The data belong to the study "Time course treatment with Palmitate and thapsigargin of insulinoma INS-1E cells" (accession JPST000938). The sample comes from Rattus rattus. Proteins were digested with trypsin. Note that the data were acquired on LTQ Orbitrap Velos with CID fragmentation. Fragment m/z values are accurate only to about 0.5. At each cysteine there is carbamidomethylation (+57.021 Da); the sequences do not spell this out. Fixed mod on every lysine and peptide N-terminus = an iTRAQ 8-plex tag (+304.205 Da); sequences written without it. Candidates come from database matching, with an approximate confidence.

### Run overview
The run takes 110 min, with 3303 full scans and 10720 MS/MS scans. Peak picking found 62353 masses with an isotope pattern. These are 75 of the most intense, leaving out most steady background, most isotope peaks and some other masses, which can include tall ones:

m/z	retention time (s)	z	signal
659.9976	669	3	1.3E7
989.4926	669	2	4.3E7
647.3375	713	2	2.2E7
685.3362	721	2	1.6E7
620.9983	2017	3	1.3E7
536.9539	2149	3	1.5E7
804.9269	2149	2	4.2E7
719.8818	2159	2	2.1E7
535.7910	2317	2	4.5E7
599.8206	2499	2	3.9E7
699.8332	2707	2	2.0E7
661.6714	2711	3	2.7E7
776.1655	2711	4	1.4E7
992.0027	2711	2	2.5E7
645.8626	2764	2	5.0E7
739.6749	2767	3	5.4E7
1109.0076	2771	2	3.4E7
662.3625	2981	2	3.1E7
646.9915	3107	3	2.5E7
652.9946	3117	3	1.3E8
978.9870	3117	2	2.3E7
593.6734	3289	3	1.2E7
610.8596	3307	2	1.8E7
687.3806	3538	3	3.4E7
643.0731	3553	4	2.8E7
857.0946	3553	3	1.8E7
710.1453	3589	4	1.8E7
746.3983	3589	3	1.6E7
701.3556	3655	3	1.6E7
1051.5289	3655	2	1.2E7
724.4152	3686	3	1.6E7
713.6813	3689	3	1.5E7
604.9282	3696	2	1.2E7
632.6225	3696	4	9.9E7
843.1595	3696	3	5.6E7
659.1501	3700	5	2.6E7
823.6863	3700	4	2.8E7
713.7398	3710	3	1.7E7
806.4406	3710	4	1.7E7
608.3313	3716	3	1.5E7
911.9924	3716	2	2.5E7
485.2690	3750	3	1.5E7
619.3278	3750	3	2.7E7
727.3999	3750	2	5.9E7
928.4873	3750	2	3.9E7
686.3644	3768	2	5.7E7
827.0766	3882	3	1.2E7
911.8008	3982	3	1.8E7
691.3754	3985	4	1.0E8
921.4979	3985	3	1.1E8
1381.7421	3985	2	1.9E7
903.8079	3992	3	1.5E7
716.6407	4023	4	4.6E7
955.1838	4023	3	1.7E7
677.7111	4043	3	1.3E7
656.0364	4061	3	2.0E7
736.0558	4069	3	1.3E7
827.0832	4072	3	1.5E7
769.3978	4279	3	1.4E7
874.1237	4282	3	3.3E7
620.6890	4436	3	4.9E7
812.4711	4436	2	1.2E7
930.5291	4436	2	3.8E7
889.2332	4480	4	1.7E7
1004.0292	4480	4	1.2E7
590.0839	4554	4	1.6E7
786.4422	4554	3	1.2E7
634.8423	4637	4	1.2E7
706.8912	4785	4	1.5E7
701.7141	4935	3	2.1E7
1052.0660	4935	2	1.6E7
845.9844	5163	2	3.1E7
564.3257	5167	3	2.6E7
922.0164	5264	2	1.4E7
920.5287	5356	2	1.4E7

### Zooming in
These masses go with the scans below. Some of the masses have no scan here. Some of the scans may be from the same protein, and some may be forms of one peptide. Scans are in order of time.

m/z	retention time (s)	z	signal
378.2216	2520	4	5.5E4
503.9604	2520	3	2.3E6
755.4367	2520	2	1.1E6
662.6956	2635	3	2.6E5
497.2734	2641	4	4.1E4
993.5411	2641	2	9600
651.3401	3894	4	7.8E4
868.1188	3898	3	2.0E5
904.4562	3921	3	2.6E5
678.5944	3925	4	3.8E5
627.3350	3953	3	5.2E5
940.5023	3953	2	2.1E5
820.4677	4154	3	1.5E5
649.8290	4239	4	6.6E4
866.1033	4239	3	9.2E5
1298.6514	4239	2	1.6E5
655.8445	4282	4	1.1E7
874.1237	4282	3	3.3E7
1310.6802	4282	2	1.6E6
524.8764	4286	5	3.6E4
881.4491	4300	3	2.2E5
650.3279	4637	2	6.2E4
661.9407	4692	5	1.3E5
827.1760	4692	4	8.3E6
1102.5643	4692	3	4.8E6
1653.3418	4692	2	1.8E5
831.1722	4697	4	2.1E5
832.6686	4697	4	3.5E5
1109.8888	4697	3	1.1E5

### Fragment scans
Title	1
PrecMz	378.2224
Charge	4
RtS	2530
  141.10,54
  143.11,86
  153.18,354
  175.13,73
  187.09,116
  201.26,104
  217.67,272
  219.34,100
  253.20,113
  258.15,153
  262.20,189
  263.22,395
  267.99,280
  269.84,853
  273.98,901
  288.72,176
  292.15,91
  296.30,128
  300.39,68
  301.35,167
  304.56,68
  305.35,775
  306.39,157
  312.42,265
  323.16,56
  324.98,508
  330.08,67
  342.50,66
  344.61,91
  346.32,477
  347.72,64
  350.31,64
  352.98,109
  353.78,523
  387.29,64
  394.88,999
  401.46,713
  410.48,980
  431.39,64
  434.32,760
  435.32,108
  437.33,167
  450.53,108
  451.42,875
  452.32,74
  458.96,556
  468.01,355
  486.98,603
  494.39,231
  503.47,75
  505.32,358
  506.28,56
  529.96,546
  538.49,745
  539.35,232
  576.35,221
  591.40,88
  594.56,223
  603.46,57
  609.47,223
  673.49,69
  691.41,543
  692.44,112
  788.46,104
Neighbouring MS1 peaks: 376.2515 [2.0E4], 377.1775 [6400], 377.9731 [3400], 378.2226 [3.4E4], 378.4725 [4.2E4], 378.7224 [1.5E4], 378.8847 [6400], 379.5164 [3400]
Sequence: EAADPLASK, probability 99%
Protein: Coatomer subunit beta (Copb1, P23514, Rattus norvegicus)
Peak identities:
ion	m/z
y2 2+	269.84
y3 2+	305.35
b4 2+	346.32
y4-H2O 2+	352.98
b5 2+	394.88
y5 2+	410.48
b1	434.32
b1 isotope	435.32
y1	451.42
y1 isotope	452.32
y6 2+	468.01
b7 2+	486.98
y7-H2O 2+	494.39
y7 2+	503.47
b2	505.32
b2 isotope	506.28
y2	538.49
y2 isotope	539.35
b3	576.35
y3-H2O	591.40
y3	609.47
b4-H2O	673.49
b4	691.41
b4 isotope	692.44
b5	788.46

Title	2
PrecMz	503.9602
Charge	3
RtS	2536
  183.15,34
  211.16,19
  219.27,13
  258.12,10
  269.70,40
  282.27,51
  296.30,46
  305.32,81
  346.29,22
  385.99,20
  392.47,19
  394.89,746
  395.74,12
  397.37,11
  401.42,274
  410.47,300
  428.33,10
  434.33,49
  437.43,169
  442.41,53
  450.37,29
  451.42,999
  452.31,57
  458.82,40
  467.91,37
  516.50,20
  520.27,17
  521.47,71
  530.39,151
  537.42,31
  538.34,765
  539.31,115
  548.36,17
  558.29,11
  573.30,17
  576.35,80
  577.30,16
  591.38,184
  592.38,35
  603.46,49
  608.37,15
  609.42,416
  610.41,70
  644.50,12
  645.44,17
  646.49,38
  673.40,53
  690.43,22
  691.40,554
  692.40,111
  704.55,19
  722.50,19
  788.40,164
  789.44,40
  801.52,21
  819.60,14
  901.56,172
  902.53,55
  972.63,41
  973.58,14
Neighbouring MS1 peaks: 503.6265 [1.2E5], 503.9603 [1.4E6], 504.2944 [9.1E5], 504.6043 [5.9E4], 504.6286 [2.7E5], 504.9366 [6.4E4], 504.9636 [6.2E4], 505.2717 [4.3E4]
Same neutral mass as scan 1, at another charge and at about the same time. Recurring here: scan 1's b5, b5 2+, y2, y2 2+, y3, y3 2+, y5 2+ and y6 2+.
Sequence: EAADPLASK, probability 99%
Protein: Coatomer subunit beta (Copb1, P23514, Rattus norvegicus)
Peak identities:
ion	m/z
y2 2+	269.70
y3 2+	305.32
b4 2+	346.29
b5 2+	394.89
y5-H2O 2+	401.42
y5 2+	410.47
b6-H2O 2+	442.41
y1 or b6 2+	451.42
y6-H2O 2+	458.82
y6 2+	467.91
y2	538.34
y2 isotope	539.31
b3	576.35
b3 isotope	577.30
y3-H2O	591.38
y3	609.42
y3 isotope	610.41
b4-H2O	673.40
b4	691.40
b4 isotope	692.40
y4	722.50
b5	788.40
b5 isotope	789.44
y5-H2O	801.52
y5	819.60
b6	901.56
b6 isotope	902.53
b7	972.63
b7 isotope	973.58

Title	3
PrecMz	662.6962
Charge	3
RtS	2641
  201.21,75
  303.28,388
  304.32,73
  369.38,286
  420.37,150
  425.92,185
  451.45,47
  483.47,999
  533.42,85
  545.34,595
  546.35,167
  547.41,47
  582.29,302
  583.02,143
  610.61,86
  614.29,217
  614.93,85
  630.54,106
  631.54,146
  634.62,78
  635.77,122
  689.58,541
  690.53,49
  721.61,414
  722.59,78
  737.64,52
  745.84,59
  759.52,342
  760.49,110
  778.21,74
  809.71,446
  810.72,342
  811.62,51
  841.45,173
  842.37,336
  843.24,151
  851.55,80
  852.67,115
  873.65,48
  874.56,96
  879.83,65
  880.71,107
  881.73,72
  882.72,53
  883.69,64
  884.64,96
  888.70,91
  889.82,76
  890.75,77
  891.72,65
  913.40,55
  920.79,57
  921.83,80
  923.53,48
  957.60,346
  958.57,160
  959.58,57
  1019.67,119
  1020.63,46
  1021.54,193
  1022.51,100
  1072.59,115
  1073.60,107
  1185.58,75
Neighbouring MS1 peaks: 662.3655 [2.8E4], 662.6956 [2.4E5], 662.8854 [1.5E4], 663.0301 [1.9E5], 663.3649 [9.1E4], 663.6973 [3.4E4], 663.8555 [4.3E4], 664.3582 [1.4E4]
Sequence: KIDM(+15.99)DVDIEQR, probability 99%
Protein: Desmoglein 2 (Dsg2, A0A8I6AG90, Rattus norvegicus)
Peak identities:
ion	m/z
y2	303.28
b1 2+	369.38
b2 2+	425.92
b3 2+	483.47
y4	545.34
y4 isotope	546.35
b5 2+	614.29
b7 2+	721.61
b1	737.64
y6	759.52
y6 isotope	760.49
b8 2+	778.21
b9 2+	842.37
y7	874.56
y8	1021.54
y8 isotope	1022.51

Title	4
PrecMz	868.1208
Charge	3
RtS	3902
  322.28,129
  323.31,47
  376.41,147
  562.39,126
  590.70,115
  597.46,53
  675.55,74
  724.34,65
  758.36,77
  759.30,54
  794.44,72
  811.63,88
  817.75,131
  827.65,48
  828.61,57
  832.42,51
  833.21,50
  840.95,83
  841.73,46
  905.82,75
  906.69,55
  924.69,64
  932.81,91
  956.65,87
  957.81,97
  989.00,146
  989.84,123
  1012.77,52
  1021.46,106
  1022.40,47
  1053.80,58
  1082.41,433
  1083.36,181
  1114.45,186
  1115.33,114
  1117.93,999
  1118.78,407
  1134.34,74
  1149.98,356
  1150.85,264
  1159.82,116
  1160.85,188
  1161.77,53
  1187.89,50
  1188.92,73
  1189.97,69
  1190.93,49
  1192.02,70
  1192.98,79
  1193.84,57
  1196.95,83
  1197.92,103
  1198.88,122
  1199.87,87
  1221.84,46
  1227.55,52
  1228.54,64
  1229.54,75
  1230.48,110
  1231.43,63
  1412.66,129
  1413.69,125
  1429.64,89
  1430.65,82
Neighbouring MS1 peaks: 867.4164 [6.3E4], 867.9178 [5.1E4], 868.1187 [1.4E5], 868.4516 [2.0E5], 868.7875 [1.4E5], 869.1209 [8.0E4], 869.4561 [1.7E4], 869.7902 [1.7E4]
Sequence: none found

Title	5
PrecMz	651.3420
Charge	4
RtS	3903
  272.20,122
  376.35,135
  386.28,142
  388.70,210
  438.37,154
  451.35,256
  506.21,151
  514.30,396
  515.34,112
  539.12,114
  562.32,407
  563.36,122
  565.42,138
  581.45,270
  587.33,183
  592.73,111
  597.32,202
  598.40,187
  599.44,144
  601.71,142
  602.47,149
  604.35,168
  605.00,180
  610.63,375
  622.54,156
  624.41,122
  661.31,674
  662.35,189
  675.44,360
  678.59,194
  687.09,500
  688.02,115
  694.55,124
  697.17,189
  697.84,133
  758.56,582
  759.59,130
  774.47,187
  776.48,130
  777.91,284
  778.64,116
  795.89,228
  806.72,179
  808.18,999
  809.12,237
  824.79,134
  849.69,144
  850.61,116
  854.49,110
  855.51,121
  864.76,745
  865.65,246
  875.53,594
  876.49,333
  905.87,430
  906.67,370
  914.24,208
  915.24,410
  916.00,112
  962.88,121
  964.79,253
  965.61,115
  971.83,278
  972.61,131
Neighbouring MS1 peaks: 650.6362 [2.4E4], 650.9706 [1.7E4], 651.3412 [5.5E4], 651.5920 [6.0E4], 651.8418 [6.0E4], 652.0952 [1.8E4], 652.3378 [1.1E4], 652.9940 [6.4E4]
Sequence: AGELTED(-18.01)EVERVITIM(+15.99)QNPR, probability 45%; else AGELTEDE(-18.01)VERVITIM(+15.99)QNPR, probability 20%; else AGELTEDEVE(-18.01)RVITIM(+15.99)QNPR, probability 10%; else AGELTE(-18.01)DEVERVITIM(+15.99)QNPR, probability 5%
These differ only in where the modification sits.
Protein: Small ribosomal subunit protein uS13 (Rps18, P62271, Rattus norvegicus)
Peak identities for the first candidate:
ion	m/z
y2	272.20
b1	376.35
y3	386.28
y7 2+	438.37
y4	514.30
y4 isotope	515.34
b3	562.32
b3 isotope	563.36
y10 2+	622.54
y5	661.31
y5 isotope	662.35
b4	675.44
y11 2+	687.09
b11 2+	758.56
y6	774.47
b5	776.48
b12 2+	808.18
y14 2+	849.69
b13 2+	864.76
y7	875.53
y7 isotope	876.49
y15 2+	914.24
b14 2+	915.24
y16 2+	964.79
b15 2+	971.83

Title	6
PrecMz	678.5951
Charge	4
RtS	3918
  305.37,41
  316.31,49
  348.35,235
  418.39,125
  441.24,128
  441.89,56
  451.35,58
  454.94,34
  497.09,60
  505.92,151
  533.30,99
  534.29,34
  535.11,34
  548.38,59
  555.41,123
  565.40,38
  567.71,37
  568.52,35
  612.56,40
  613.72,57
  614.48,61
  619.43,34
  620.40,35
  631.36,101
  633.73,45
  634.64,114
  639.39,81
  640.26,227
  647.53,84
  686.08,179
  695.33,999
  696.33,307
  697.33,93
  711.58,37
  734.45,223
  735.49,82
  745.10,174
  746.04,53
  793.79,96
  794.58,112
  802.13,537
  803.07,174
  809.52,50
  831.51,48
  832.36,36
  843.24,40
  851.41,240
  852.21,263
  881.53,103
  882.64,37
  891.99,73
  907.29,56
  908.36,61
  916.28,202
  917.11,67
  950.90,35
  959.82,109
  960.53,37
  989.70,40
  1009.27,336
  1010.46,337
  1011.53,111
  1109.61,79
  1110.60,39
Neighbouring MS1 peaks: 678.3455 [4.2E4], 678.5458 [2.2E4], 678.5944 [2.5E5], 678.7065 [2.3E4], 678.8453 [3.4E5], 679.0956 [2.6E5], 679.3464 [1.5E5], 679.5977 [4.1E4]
Sequence: LDSNFEVNFDKVPM(+15.99)EM(+15.99)R, probability 99%
Protein: Vacuolar protein sorting 13 homolog C (Vps13c, A0A8I5ZMR7, Rattus norvegicus)
Peak identities:
ion	m/z
y5 2+	348.35
b1	418.39
y3	451.35
b6 2+	505.92
b2	533.30
b2 isotope	534.29
b7 2+	555.41
b3	620.40
b9 2+	686.08
y5	695.33
y5 isotope	696.33
b4	734.45
b4 isotope	735.49
y9 2+	745.10
y10 2+	802.13
y11 2+	851.41
b5	881.53
b5 isotope	882.64
y12 2+	916.28
b11 2+	959.82
y13 2+	989.70
b12 2+	1009.27
b6	1010.46
b6 isotope	1011.53
b7	1109.61
b7 isotope	1110.60

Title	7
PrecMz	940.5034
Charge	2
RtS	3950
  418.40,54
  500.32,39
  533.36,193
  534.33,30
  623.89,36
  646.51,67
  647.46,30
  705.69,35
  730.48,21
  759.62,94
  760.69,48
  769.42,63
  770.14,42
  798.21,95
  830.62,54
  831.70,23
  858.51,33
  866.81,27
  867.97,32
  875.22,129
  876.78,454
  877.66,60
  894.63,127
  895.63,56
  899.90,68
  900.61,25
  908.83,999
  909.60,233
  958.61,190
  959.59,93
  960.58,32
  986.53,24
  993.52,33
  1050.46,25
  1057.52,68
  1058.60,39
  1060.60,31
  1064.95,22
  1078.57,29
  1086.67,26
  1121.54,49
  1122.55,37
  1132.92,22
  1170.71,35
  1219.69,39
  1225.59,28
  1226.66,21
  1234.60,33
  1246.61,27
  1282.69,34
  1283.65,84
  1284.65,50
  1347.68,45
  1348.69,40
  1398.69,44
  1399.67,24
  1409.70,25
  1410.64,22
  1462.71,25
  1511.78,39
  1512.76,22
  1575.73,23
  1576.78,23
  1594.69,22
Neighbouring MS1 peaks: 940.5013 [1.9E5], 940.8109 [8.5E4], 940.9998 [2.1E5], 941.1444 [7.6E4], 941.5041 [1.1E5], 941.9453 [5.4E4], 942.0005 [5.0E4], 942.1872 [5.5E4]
Sequence: LDLIAQQM(+15.99)M(+15.99)PEVR, probability 90%
Protein: V-type proton ATPase subunit E 1 (Atp6v1e1, Q6PCU2, Rattus norvegicus)
Peak identities:
ion	m/z
b1	418.40
y4	500.32
b2	533.36
b2 isotope	534.33
b3	646.51
b4	759.62
b4 isotope	760.69
b5	830.62
b5 isotope	831.70
b6	958.61
b6 isotope	959.59
y8	1050.46
b7	1086.67
y9	1121.54
y9 isotope	1122.55
y10	1234.60
y11	1347.68
y11 isotope	1348.69
y12	1462.71

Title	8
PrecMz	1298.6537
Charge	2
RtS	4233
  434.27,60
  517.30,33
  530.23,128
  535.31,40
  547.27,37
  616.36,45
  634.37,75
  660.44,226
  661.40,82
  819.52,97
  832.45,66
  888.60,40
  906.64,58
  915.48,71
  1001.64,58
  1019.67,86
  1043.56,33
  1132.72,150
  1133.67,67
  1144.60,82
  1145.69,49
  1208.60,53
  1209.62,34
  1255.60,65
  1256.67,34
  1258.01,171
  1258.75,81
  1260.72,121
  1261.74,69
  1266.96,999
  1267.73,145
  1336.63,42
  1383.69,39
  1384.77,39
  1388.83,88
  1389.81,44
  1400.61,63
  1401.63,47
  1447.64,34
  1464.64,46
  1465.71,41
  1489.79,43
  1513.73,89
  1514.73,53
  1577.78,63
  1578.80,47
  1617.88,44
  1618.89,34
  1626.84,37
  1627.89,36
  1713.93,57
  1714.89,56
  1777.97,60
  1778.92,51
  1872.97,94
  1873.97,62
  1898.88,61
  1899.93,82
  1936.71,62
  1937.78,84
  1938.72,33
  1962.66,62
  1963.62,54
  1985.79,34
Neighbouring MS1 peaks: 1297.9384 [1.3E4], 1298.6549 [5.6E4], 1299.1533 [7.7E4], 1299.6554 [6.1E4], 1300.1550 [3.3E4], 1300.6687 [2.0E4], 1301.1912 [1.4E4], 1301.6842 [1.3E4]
Sequence: ETVGQSLLQQTQM(+15.99)GDIW(+31.99)PGR, probability 85%
Protein: Synaptotagmin-like protein 4 (Sytl4, Q8VHQ7, Rattus norvegicus)
Peak identities:
ion	m/z
b1	434.27
b2-H2O	517.30
y4-NH3	530.23
b2	535.31
y4	547.27
b3-H2O	616.36
b3	634.37
y5	660.44
y5 isotope	661.40
b5	819.52
y7	832.45
b6-H2O	888.60
b6	906.64
b7-H2O	1001.64
b7	1019.67
b8	1132.72
b8 isotope	1133.67
y10	1208.60
y10 isotope	1209.62
b9	1260.72
b9 isotope	1261.74
y11	1336.63
b10	1388.83
b10 isotope	1389.81
y12-NH3	1447.64
y12	1464.64
y12 isotope	1465.71
b11	1489.79
y13	1577.78
y13 isotope	1578.80
b12	1617.88
b12 isotope	1618.89
y15	1777.97
y15 isotope	1778.92

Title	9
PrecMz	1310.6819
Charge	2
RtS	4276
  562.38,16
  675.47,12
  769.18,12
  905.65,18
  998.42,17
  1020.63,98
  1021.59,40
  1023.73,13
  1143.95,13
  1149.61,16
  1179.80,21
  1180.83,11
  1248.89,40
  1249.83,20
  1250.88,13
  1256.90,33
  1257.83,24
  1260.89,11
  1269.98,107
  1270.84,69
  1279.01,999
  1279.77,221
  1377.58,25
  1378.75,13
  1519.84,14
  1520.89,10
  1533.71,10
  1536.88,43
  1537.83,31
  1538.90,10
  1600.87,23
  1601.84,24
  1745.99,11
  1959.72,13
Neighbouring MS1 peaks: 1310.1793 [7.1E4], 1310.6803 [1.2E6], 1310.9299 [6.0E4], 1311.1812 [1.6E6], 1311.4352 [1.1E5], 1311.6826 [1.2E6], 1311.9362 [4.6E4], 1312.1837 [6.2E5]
Sequence: AGELTEDEVERVITIM(+15.99)QNPR, probability 90%
Protein: Small ribosomal subunit protein uS13 (Rps18, P62271, Rattus norvegicus)
Peak identities:
ion	m/z
b3	562.38
b4	675.47
b7	1020.63
b7 isotope	1021.59
b8	1149.61
b9	1248.89
b9 isotope	1249.83
b10	1377.58
b10 isotope	1378.75
y13	1600.87
y13 isotope	1601.84
b13	1745.99

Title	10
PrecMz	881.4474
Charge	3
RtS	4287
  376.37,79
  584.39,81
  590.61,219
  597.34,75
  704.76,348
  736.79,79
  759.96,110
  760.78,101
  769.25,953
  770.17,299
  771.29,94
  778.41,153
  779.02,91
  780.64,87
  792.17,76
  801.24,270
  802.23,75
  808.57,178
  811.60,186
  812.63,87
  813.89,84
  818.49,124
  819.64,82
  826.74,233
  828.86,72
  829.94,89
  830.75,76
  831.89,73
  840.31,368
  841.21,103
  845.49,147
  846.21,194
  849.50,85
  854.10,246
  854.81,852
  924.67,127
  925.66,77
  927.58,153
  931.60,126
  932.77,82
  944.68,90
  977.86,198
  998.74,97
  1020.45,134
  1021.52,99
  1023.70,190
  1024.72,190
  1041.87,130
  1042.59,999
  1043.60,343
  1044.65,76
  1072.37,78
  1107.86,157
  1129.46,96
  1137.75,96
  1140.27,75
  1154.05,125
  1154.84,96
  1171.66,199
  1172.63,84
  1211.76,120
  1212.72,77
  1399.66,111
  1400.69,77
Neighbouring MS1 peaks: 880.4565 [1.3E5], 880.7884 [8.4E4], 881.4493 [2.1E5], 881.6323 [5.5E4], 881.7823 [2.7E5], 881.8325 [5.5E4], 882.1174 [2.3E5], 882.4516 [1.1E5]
Sequence: AGELTEDEVERVITIM(+15.99)QNPR with a sodium ion in place of a proton (+21.982 Da); the site is not settled, probability 30%
Protein: Small ribosomal subunit protein uS13 (Rps18, P62271, Rattus norvegicus), if the peptide is right
Peak identities:
ion	m/z
b1	376.37
b3	584.39
y12 2+	736.79
b11 2+	778.41
y13-H2O 2+	792.17
y13 2+	801.24
b6	927.58
b7	1042.59
b7 isotope	1043.60
b17 2+	1129.46
b8	1171.66
b8 isotope	1172.63
b10	1399.66
b10 isotope	1400.69

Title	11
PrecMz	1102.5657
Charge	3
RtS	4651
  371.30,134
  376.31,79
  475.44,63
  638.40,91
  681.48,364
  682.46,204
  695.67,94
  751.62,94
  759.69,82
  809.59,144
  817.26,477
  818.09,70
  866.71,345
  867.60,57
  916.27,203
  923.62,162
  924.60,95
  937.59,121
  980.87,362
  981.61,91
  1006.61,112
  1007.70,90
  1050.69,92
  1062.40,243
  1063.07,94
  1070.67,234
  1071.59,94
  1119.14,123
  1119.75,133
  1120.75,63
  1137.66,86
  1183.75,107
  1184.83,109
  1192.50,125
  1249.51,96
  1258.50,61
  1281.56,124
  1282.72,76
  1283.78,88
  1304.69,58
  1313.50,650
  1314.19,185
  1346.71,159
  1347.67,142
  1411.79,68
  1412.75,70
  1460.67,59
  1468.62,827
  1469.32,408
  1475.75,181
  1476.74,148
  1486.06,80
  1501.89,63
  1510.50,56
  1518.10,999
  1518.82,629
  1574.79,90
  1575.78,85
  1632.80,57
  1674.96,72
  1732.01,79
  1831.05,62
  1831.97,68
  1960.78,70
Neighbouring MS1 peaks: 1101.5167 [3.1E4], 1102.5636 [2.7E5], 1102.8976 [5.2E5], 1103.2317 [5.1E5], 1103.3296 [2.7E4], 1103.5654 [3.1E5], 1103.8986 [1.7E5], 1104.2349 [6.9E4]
Sequence: AVYLGELSHDQDVVEYIM(+15.99)NQPNVVPR, probability 99%
Protein: UDP-glucose:glycoprotein glucosyltransferase 1 (Uggt1, Q9JLA3, Rattus norvegicus)
Peak identities:
ion	m/z
y3	371.30
b1	376.31
b2	475.44
b3	638.40
y6	681.48
y6 isotope	682.46
b10 2+	695.67
b4	751.62
b11 2+	759.69
y7	809.59
b12 2+	817.26
b13 2+	866.71
b14 2+	916.27
y8	923.62
y8 isotope	924.60
b6	937.59
b15 2+	980.87
b7	1050.69
b16 2+	1062.40
y9	1070.67
y9 isotope	1071.59
b8-H2O or y19-H2O 2+	1119.75
b8	1137.66
y10	1183.75
b18 2+	1192.50
b19 2+ or y21 2+	1249.51
b20 2+	1313.50
y11	1346.71
y11 isotope	1347.67
b23 2+	1468.62
y12	1475.75
y12 isotope	1476.74
b24 2+	1518.10
y13	1574.79
y13 isotope	1575.78
b12	1632.80
b13	1732.01
b14	1831.05
b14 isotope	1831.97

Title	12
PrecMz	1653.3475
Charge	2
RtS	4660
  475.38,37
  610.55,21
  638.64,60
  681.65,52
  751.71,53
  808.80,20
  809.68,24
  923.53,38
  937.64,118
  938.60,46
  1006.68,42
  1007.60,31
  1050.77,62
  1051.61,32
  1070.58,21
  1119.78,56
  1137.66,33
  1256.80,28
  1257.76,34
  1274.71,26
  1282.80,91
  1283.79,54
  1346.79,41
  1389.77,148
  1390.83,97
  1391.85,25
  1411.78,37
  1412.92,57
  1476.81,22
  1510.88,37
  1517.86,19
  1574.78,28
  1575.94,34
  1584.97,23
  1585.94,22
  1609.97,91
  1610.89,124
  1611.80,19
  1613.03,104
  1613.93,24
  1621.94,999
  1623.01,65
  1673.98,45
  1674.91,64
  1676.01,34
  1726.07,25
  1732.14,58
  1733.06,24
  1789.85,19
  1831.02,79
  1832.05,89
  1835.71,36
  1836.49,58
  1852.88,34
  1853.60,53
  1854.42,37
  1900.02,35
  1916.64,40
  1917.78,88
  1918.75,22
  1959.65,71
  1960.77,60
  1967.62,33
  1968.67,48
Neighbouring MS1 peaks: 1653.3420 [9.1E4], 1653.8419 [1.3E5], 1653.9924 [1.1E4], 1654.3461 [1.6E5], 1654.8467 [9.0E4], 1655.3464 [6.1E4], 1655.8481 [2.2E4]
Same neutral mass as scan 11, at another charge and at about the same time. Shared peaks include that scan's b8, b13, b14, y6, y7, y8, y9 and y11.
Sequence: AVYLGELSHDQDVVEYIM(+15.99)NQPNVVPR, probability 99%
Protein: UDP-glucose:glycoprotein glucosyltransferase 1 (Uggt1, Q9JLA3, Rattus norvegicus)
Peak identities:
ion	m/z
b2	475.38
a3	610.55
b3	638.64
y6	681.65
b4	751.71
b5	808.80
y7	809.68
y8	923.53
b6	937.64
b6 isotope	938.60
b7	1050.77
b7 isotope	1051.61
y9	1070.58
b8-H2O	1119.78
b8	1137.66
b9-H2O	1256.80
b9	1274.71
y11	1346.79
b10	1389.77
b10 isotope	1390.83
b11	1517.86
y14	1673.98
b13	1732.14
b13 isotope	1733.06
b14	1831.02
b14 isotope	1832.05
y16-NH3	1900.02

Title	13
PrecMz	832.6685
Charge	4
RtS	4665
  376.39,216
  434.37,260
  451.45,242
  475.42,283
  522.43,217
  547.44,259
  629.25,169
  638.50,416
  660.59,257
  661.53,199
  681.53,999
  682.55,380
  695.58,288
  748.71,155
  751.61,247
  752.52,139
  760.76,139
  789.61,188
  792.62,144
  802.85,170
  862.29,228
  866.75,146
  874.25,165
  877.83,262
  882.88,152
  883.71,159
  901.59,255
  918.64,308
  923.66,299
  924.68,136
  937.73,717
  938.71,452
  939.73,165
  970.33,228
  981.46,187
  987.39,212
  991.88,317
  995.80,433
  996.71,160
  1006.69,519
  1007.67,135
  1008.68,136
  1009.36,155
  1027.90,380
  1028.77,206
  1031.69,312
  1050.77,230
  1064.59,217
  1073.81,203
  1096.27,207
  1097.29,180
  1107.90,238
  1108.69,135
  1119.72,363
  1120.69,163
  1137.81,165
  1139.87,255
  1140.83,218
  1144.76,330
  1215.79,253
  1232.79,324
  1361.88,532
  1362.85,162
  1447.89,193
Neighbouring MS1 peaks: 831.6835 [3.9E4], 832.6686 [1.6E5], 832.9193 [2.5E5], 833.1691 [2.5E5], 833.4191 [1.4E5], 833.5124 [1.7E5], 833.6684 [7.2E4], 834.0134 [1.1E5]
Compared with scan 12, this peptide measures about 21.96 Da heavier. Recurring here: scan 12's b2, b3, b4, b6, b7, b8, y6 and y8.
Sequence: AVYLGELSHDQDVVEYIM(+15.99)NQPNVVPR + a sodium ion in place of a proton (+21.982 Da) (site open), probability 90%
Protein: UDP-glucose:glycoprotein glucosyltransferase 1 (Uggt1, Q9JLA3, Rattus norvegicus)
Peak identities:
ion	m/z
b1	376.39
b2	475.42
b3	638.50
y6	681.53
y6 isotope	682.55
b10 2+	695.58
b4	751.61
b4 isotope	752.52
b13 2+	877.83
y8	923.66
y8 isotope	924.68
b6	937.73
b6 isotope	938.71
y16 2+	970.33
b15 2+	991.88
y17 2+	1027.90
b7	1050.77
y18 2+	1096.27
b8-H2O	1119.72
b8-H2O isotope	1120.69
b8	1137.81
y19 2+	1139.87
a10	1361.88

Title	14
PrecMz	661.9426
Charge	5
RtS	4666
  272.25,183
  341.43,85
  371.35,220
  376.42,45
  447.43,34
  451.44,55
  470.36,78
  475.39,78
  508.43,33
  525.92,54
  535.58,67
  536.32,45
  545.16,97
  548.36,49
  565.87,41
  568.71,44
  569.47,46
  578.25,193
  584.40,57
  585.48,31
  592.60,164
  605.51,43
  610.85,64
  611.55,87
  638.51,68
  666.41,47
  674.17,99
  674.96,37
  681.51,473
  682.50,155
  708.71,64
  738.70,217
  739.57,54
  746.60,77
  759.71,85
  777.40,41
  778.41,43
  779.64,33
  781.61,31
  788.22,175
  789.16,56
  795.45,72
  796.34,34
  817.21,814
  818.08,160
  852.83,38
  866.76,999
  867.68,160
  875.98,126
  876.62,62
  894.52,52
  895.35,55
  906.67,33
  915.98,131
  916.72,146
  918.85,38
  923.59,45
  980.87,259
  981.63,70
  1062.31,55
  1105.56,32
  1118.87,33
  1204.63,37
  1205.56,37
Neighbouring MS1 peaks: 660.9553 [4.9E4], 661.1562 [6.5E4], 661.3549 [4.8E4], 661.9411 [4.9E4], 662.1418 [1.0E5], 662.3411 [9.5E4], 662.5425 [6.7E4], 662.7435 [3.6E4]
The same neutral mass as scan 11, in a different charge state and at about the same time. Recurring here: scan 11's b12 2+, b13 2+, b14 2+, b15 2+, b16 2+, y3, y6 and y8.
Sequence: AVYLGELSHDQDVVEYIM(+15.99)NQPNVVPR, probability 98%
Protein: UDP-glucose:glycoprotein glucosyltransferase 1 (Uggt1, Q9JLA3, Rattus norvegicus)
Peak identities:
ion	m/z
y2	272.25
y6 2+	341.43
y3	371.35
b1	376.42
a2	447.43
y4	470.36
b2	475.39
y5	584.40
y10 2+	592.60
b3	638.51
y11 2+	674.17
y6	681.51
y6 isotope	682.50
y12 2+	738.70
b11 2+	759.71
y13 2+	788.22
b12 2+	817.21
b13 2+	866.76
b14 2+	915.98
y8	923.59
b15 2+	980.87
b16 2+	1062.31
b17 2+	1118.87

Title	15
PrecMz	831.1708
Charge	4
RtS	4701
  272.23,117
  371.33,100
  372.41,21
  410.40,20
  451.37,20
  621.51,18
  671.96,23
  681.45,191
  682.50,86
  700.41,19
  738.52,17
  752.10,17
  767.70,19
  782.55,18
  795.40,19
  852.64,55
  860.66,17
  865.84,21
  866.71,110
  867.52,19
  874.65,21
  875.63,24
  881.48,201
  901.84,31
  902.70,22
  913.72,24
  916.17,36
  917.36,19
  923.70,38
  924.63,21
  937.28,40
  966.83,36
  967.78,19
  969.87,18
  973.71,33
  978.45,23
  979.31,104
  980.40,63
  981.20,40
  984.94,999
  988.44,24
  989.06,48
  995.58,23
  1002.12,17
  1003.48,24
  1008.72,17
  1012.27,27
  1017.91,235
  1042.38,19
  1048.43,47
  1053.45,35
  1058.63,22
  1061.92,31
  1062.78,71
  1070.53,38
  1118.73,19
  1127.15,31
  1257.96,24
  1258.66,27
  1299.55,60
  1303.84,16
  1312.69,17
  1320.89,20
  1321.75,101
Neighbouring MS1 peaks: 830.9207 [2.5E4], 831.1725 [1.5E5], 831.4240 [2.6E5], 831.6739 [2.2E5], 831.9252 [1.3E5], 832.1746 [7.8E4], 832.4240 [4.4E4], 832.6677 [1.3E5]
Compared with scan 14, the neutral mass is about 15.98 Da heavier. The peaks in common include scan 14's b13 2+, b14 2+, y2, y3, y6 and y8.
Sequence: AVYLGELSHDQDVVEYIM(+31.99)NQPNVVPR, probability 90%
Protein: UDP-glucose:glycoprotein glucosyltransferase 1 (Uggt1, Q9JLA3, Rattus norvegicus)
Peak identities:
ion	m/z
y2	272.23
y3	371.33
y3 isotope	372.41
y6	681.45
y6 isotope	682.50
b13 2+	866.71
b14 2+	916.17
y8	923.70
y8 isotope	924.63

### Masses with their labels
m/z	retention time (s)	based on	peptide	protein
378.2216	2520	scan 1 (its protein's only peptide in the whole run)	EAADPLASK	Copb1 (rests on one peptide)
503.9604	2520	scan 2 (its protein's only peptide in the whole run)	EAADPLASK	Copb1 (rests on one peptide)
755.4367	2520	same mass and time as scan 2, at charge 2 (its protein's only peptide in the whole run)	EAADPLASK	Copb1 (rests on one peptide)
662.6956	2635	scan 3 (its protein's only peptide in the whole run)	KIDM(+15.99)DVDIEQR	Dsg2 (rests on one peptide)
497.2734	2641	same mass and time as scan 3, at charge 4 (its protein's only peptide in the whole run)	KIDM(+15.99)DVDIEQR	Dsg2 (rests on one peptide)
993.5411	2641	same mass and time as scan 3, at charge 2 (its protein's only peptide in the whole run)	KIDM(+15.99)DVDIEQR	Dsg2 (rests on one peptide)
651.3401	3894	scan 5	AGELTED(-18.01)EVERVITIM(+15.99)QNPR (site uncertain)	Rps18
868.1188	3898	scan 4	unknown	-
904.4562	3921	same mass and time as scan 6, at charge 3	LDSNFEVNFDKVPM(+15.99)EM(+15.99)R	Vps13c
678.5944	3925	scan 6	LDSNFEVNFDKVPM(+15.99)EM(+15.99)R	Vps13c
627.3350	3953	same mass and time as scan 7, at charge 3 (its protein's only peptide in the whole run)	LDLIAQQM(+15.99)M(+15.99)PEVR	Atp6v1e1 (rests on one peptide)
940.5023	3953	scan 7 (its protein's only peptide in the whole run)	LDLIAQQM(+15.99)M(+15.99)PEVR	Atp6v1e1 (rests on one peptide)
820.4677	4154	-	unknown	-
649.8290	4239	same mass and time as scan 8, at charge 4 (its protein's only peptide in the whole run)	ETVGQSLLQQTQM(+15.99)GDIW(+31.99)PGR	Sytl4 (rests on one peptide)
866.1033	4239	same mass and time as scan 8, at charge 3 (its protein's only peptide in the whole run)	ETVGQSLLQQTQM(+15.99)GDIW(+31.99)PGR	Sytl4 (rests on one peptide)
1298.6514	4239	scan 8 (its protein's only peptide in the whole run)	ETVGQSLLQQTQM(+15.99)GDIW(+31.99)PGR	Sytl4 (rests on one peptide)
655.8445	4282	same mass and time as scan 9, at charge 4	AGELTEDEVERVITIM(+15.99)QNPR	Rps18
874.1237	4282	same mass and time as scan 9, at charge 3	AGELTEDEVERVITIM(+15.99)QNPR	Rps18
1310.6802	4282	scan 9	AGELTEDEVERVITIM(+15.99)QNPR	Rps18
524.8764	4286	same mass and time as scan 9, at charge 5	AGELTEDEVERVITIM(+15.99)QNPR	Rps18
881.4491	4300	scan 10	AGELTEDEVERVITIM(+15.99)QNPR, carrying a sodium ion in place of a proton (+21.982 Da) at an undetermined site (only a guess)	Rps18, if the peptide is right
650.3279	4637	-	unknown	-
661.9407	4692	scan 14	AVYLGELSHDQDVVEYIM(+15.99)NQPNVVPR	Uggt1
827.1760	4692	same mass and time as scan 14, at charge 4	AVYLGELSHDQDVVEYIM(+15.99)NQPNVVPR	Uggt1
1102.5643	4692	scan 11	AVYLGELSHDQDVVEYIM(+15.99)NQPNVVPR	Uggt1
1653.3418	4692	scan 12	AVYLGELSHDQDVVEYIM(+15.99)NQPNVVPR	Uggt1
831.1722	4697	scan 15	AVYLGELSHDQDVVEYIM(+31.99)NQPNVVPR	Uggt1
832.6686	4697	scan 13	AVYLGELSHDQDVVEYIM(+15.99)NQPNVVPR with a sodium ion in place of a proton (+21.982 Da); the site is not settled	Uggt1
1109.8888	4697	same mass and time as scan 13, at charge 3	AVYLGELSHDQDVVEYIM(+15.99)NQPNVVPR and a sodium ion in place of a proton (+21.982 Da), position not fixed by the fragments	Uggt1